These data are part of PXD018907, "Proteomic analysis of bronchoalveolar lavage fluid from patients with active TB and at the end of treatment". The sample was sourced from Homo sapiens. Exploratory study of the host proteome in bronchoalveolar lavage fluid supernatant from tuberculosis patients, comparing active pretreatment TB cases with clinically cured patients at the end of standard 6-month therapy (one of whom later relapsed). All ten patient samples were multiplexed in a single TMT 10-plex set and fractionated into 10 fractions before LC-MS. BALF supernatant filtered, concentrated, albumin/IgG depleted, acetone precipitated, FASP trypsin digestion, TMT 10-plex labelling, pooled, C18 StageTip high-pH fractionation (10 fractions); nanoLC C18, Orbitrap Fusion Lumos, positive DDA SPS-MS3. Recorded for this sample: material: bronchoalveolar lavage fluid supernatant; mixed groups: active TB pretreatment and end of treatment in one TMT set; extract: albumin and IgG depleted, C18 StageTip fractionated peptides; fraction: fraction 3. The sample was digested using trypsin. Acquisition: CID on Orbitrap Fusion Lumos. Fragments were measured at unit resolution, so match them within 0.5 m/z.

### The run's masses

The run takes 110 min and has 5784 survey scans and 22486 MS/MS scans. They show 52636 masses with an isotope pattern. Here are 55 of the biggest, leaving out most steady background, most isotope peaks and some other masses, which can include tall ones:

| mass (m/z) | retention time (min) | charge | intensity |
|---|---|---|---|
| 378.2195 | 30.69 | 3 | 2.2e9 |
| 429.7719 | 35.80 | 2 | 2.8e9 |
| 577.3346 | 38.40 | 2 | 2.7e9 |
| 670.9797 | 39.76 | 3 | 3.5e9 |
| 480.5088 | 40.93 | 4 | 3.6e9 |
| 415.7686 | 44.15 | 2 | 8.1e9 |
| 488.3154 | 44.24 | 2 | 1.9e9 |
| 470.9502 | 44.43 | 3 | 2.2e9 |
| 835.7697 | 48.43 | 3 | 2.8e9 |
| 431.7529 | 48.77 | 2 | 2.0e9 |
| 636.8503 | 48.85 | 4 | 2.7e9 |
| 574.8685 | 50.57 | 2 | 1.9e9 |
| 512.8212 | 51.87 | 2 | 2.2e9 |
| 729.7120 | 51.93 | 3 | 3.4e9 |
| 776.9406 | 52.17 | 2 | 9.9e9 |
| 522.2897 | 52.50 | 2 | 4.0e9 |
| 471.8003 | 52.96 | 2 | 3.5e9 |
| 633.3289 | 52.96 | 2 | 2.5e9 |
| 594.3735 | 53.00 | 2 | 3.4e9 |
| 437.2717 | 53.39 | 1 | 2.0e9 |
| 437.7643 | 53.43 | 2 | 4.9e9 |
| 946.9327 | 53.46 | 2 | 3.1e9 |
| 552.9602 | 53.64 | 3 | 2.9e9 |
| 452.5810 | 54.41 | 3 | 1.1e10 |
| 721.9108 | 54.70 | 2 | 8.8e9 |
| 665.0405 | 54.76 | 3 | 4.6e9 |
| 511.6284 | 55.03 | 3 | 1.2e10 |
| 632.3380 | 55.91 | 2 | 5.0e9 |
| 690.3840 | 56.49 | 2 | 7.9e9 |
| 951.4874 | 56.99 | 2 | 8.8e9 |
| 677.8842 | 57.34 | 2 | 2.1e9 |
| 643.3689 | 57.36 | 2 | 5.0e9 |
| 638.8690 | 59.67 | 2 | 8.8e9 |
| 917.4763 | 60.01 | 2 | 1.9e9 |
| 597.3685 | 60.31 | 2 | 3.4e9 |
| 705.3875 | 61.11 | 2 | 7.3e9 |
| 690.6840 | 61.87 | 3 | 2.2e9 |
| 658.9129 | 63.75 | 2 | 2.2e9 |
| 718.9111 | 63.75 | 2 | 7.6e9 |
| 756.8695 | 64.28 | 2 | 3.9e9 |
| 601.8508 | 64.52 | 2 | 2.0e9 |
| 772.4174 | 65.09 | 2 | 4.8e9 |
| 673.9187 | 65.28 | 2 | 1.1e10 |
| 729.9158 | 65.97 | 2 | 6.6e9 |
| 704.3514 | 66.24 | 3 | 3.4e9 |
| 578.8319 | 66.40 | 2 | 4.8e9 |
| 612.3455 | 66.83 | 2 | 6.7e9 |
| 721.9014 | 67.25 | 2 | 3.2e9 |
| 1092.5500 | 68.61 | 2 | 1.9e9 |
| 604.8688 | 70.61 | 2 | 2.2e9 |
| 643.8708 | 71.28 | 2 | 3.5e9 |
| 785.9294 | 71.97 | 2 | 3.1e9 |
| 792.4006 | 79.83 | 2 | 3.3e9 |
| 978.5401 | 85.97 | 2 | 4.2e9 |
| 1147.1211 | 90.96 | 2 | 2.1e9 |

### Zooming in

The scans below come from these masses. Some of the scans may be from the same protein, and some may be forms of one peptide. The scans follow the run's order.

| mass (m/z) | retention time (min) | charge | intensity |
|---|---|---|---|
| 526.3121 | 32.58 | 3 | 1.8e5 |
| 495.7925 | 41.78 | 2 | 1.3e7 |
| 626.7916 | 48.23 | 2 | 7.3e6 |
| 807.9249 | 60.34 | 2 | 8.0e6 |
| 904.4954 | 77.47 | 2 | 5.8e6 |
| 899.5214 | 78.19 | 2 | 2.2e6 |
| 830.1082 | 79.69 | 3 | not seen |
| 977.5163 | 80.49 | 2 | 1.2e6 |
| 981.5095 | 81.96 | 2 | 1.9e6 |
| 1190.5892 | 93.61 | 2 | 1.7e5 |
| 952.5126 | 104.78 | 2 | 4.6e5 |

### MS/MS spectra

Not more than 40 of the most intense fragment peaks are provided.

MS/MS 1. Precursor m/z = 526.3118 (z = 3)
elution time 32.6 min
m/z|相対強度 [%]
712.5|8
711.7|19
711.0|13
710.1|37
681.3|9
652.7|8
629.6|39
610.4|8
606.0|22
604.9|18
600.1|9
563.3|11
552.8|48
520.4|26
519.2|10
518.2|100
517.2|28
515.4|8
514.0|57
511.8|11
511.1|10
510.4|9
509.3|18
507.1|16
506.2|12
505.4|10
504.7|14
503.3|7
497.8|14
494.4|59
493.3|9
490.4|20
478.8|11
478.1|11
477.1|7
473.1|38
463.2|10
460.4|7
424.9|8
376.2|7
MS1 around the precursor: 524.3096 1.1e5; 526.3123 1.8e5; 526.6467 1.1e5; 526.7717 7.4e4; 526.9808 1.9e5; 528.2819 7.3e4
Possible identities:
  [+229.1629]-QDSPPPK[+229.1629]PPR (98%)
From: Tyrosine-protein phosphatase non-receptor type 12 (PTPN12, Q05209)
Annotation:
473.1 → b2
509.3 → y7(2+)
552.8 → y8(2+)
604.9 → b7(2+)
610.4 → y9(2+)

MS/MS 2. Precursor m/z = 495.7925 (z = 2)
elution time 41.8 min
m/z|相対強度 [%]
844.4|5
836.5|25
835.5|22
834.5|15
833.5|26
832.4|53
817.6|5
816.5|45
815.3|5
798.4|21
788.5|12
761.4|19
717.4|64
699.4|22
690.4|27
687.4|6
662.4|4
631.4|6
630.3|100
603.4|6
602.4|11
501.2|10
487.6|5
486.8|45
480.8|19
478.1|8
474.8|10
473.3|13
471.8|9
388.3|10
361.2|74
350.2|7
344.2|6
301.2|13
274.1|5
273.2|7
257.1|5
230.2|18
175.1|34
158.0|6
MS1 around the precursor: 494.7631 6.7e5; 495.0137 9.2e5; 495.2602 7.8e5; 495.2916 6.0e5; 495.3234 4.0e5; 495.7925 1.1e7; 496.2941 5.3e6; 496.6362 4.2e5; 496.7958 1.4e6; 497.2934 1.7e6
Possible identities:
  [+229.1629]-ASLEVSR (50%)
  [+229.1629]-ASLESVR (45%)
From: Dolichol-phosphate mannosyltransferase subunit 1 (DPM1, O60762), if the peptide is right
Annotation (top candidate):
158.0 → y1-17
175.1 → y1
273.2 → a1
301.2 → b1
344.2 → y3-17
361.2 → y3
388.3 → b2
473.3 → a3
486.8 → prec-18(2+)
501.2 → b3
630.3 → b4
631.4 → b4+i
690.4 → y6
788.5 → a6
798.4 → b6-18
816.5 → b6
817.6 → b6+i

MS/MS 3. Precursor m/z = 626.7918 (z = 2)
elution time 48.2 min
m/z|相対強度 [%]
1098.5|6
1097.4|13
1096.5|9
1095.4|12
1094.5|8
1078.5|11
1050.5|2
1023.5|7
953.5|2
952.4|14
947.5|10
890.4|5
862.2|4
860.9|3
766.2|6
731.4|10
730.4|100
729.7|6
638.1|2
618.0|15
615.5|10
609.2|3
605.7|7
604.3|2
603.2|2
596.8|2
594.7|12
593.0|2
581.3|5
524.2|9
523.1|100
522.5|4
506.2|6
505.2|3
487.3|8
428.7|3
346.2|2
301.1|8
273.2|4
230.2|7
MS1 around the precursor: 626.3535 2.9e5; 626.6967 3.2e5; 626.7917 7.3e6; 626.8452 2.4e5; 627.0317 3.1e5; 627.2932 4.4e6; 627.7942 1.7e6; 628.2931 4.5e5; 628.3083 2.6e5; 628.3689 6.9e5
Possible identities:
  [+229.1629]-AWQDC[+57.0215]GMR (99%)
From: Fetuin-B (FETUB, Q9UGM5)
Annotation:
273.2 → a1
301.1 → b1
346.2 → y3-17
487.3 → b2
505.2 → y4-18
506.2 → y4-17
523.1 → y4
524.2 → y4+i
615.5 → b3
618.0 → prec-18(2+)
638.1 → y5
730.4 → b4
731.4 → b4+i
766.2 → y6
890.4 → b5
947.5 → b6
952.4 → y7
953.5 → y7+i
1050.5 → a7
1078.5 → b7

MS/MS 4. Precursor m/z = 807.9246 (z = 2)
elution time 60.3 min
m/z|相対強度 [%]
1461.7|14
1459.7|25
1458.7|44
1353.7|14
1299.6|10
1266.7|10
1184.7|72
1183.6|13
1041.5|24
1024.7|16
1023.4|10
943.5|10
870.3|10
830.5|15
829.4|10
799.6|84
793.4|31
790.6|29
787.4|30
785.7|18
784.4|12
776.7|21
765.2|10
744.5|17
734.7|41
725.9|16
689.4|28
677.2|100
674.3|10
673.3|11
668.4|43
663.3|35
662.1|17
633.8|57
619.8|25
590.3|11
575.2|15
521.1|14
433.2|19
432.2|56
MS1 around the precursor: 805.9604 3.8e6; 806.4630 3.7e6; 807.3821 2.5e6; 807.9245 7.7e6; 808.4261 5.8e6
Possible identities:
  [+229.1629]-SDLQRPNPQSPF (99%)
From: Mucin-13 (MUC13, Q9H3R2)
Annotation:
432.2 → b2
433.2 → b2+i
575.2 → y5
633.8 → b9(2+)
673.3 → b4
689.4 → y6
829.4 → b5
1023.4 → b7-17
1183.6 → y10

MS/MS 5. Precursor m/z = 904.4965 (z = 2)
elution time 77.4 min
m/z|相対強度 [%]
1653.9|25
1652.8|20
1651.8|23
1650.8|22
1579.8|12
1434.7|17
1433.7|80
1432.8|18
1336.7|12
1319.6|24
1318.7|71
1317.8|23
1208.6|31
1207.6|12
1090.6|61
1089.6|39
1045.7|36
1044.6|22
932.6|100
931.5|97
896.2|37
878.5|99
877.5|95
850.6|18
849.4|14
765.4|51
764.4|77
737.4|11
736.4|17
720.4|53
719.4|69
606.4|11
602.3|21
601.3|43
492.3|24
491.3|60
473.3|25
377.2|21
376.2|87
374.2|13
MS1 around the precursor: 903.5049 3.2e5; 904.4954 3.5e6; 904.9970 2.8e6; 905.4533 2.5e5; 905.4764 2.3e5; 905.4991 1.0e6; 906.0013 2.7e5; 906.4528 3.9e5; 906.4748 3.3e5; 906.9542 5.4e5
Possible identities:
  [+229.1629]-GSVQYLPDLDDK[+229.1629] (99%)
From: Fetuin-B (FETUB, Q9UGM5)
Annotation:
374.2 → b2
376.2 → y1
377.2 → y1+i
473.3 → b3
491.3 → y2
492.3 → y2+i
601.3 → b4
602.3 → b4+i
606.4 → y3
719.4 → y4
736.4 → a5
764.4 → b5
849.4 → a6
877.5 → b6
931.5 → y6
1044.6 → y7
1089.6 → b8
1207.6 → y8
1317.8 → b10
1318.7 → y9-17
1319.6 → y9-17+i
1432.8 → b11

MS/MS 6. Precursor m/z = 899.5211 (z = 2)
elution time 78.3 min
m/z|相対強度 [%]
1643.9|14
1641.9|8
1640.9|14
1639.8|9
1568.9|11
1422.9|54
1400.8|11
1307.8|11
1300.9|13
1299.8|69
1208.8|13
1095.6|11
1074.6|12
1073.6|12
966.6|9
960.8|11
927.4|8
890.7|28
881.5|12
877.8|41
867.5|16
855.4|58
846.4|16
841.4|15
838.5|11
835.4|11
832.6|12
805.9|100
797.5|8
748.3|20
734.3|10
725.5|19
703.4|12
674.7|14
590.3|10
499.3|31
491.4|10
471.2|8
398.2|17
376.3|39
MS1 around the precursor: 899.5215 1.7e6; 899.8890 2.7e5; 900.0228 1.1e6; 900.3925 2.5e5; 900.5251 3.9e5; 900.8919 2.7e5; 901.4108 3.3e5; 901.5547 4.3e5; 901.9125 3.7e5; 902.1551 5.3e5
Possible identities:
  [+229.1629]-PATPEIQEIVDK[+229.1629] (99%)
From: Cystatin-A (CSTA, P01040)
Annotation:
376.3 → y1
398.2 → b2
471.2 → a3
491.4 → y2
499.3 → b3
590.3 → y3
703.4 → y4
725.5 → b5
832.6 → y5
838.5 → b6
890.7 → prec-18(2+)
960.8 → y6
966.6 → b7
1073.6 → y7
1095.6 → b8
1208.8 → b9
1299.8 → y9
1300.9 → y9+i
1307.8 → b10
1400.8 → y10
1422.9 → b11

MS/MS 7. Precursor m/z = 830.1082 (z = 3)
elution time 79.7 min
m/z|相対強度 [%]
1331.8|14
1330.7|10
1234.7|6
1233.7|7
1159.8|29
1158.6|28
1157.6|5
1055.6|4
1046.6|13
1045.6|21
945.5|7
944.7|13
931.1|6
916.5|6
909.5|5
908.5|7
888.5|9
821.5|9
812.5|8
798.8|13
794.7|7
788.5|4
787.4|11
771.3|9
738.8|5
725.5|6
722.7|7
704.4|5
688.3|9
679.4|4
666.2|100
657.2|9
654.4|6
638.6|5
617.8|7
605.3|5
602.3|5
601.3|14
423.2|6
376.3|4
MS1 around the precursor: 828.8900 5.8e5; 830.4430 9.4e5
Possible identities:
  [+229.1629]-TEVEVEELPPIDHGIPITDR (99%)
From: Protein IMPACT (IMPACT, Q9P2X3)
Annotation:
601.3 → y5
602.3 → y5+i
617.8 → y11(2+)
666.2 → y12(2+)
688.3 → b4
722.7 → y13(2+)
771.3 → y7
787.4 → b5
788.5 → b5+i
908.5 → y8
909.5 → y8+i
916.5 → b6
944.7 → b15(2+)
1045.6 → b7
1046.6 → b7+i
1157.6 → b19(2+)
1158.6 → b8
1233.7 → y11
1234.7 → y11+i
1330.7 → y12

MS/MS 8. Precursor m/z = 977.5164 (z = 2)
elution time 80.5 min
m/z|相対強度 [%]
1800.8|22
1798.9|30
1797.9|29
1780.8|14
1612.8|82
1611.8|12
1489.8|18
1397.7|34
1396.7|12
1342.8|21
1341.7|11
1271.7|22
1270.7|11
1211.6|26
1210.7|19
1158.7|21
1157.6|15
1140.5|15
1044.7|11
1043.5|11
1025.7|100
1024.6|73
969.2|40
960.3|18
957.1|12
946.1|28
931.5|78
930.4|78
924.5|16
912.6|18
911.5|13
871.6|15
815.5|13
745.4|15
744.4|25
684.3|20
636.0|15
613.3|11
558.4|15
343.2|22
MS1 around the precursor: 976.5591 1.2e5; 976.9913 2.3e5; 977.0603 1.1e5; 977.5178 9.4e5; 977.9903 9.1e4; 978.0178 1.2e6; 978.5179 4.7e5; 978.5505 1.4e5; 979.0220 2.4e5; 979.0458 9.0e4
Possible identities:
  [+229.1629]-ISQGEADINIAFYQR (99%)
From: Neutrophil collagenase (MMP8, P22894)
Annotation:
343.2 → b1
558.4 → b3
613.3 → y4
684.3 → y5
744.4 → b5
745.4 → b5+i
815.5 → b6
911.5 → y7
912.6 → b7-18
930.4 → b7
1024.6 → y8
1043.5 → b8
1140.5 → b9-17
1157.6 → b9
1210.7 → y10
1270.7 → b10
1341.7 → b11
1396.7 → y12
1611.8 → y14

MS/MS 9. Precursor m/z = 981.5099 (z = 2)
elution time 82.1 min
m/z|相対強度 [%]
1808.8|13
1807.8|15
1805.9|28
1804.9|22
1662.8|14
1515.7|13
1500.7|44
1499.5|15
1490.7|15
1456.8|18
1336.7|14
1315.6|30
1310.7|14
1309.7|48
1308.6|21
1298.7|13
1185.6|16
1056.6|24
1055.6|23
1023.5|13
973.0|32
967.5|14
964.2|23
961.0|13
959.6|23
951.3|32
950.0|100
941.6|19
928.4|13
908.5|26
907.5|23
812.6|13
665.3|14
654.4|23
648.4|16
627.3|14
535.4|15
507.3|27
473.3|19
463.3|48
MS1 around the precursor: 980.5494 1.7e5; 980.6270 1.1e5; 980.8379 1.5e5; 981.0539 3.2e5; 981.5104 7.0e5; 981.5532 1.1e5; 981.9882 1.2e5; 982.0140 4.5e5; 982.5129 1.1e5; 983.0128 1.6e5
Possible identities:
  [+229.1629]-AFSLYEDEISDSK[+229.1629] (50%)
From: Vacuolar protein sorting-associated protein 35 (VPS35, Q96QK1), if the peptide is right
Annotation:
463.3 → y2
507.3 → a3
535.4 → b3
648.4 → b4
665.3 → y4
907.5 → y6
1055.6 → b7

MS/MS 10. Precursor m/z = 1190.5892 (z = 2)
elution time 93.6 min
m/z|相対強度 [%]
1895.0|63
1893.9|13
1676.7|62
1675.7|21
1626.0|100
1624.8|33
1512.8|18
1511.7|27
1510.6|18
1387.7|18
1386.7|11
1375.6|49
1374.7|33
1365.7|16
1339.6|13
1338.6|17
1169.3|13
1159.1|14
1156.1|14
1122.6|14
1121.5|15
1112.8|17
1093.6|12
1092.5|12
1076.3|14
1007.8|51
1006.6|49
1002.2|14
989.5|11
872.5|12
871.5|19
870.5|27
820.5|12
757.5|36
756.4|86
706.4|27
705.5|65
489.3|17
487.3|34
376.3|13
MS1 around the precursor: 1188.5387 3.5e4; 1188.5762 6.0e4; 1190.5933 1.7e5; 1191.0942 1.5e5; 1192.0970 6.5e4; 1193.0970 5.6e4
Possible identities:
  [+229.1629]-EQPGDLFNEDWDSELK[+229.1629] (99%)
From: Coordinator of PRMT5 and differentiation stimulator (COPRS, Q9NQ92)
Annotation:
376.3 → y1
487.3 → b2
489.3 → y2
705.5 → y4
706.4 → y4+i
756.4 → b5
757.5 → b5+i
820.5 → y5
870.5 → y12(2+)
989.5 → y6-17
1006.6 → y6
1121.5 → y7
1374.7 → b10
1511.7 → y10
1512.8 → y10+i
1624.8 → y11
1675.7 → b12
1893.9 → y14

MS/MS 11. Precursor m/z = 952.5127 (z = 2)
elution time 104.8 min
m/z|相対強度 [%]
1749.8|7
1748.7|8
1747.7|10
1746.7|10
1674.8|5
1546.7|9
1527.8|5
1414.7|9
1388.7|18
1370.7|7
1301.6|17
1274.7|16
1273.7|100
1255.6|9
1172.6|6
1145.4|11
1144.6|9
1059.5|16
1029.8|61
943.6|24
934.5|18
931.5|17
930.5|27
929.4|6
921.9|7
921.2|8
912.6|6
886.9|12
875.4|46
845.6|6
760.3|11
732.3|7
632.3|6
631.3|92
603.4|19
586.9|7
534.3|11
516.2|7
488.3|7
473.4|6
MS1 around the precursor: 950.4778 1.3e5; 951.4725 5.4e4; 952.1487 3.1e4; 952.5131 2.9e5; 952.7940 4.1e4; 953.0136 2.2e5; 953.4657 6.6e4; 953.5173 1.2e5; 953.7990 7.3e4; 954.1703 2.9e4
Possible identities:
  [+229.1629]-GAGTN[+0.9840]EDALIEILTTR (99%)
From: Annexin A3 (ANXA3, P12429)
Annotation:
488.3 → a4
516.2 → b4
603.4 → y5
631.3 → b5
632.3 → b5+i
760.3 → b6
845.6 → y7
875.4 → b7
929.4 → b8-17
943.6 → prec-18(2+)
1029.8 → y9
1059.5 → b9
1144.6 → y10
1172.6 → b10
1255.6 → y11-18
1273.7 → y11
1274.7 → y11+i
1301.6 → b11
1370.7 → y12-18
1388.7 → y12
1414.7 → b12
1527.8 → b13
1546.7 → y14

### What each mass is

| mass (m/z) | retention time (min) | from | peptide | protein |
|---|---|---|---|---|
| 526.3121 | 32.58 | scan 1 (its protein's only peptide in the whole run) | [+229.1629]-QDSPPPK[+229.1629]PPR | PTPN12 (rests on one peptide) |
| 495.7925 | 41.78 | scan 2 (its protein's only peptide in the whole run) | [+229.1629]-ASLEVSR (only a guess) | DPM1, if the peptide is right (rests on one peptide) |
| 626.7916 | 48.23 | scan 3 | [+229.1629]-AWQDC[+57.0215]GMR | FETUB |
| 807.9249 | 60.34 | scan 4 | [+229.1629]-SDLQRPNPQSPF | MUC13 |
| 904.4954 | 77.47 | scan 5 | [+229.1629]-GSVQYLPDLDDK[+229.1629] | FETUB |
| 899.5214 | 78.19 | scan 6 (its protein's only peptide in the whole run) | [+229.1629]-PATPEIQEIVDK[+229.1629] | CSTA (rests on one peptide) |
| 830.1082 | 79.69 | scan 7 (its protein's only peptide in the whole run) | [+229.1629]-TEVEVEELPPIDHGIPITDR | IMPACT (rests on one peptide) |
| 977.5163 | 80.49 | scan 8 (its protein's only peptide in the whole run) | [+229.1629]-ISQGEADINIAFYQR | MMP8 (rests on one peptide) |
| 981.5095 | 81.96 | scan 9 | [+229.1629]-AFSLYEDEISDSK[+229.1629] (only a guess) | VPS35, if the peptide is right |
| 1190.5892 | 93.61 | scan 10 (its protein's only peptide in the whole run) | [+229.1629]-EQPGDLFNEDWDSELK[+229.1629] | COPRS (rests on one peptide) |
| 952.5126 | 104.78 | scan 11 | [+229.1629]-GAGTN[+0.9840]EDALIEILTTR | ANXA3 |

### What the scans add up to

- Scans 3 and 5: 2 peptides of Fetuin-B (FETUB, Q9UGM5). These scans cover residues 100-107 and 302-313 of its 382 residues.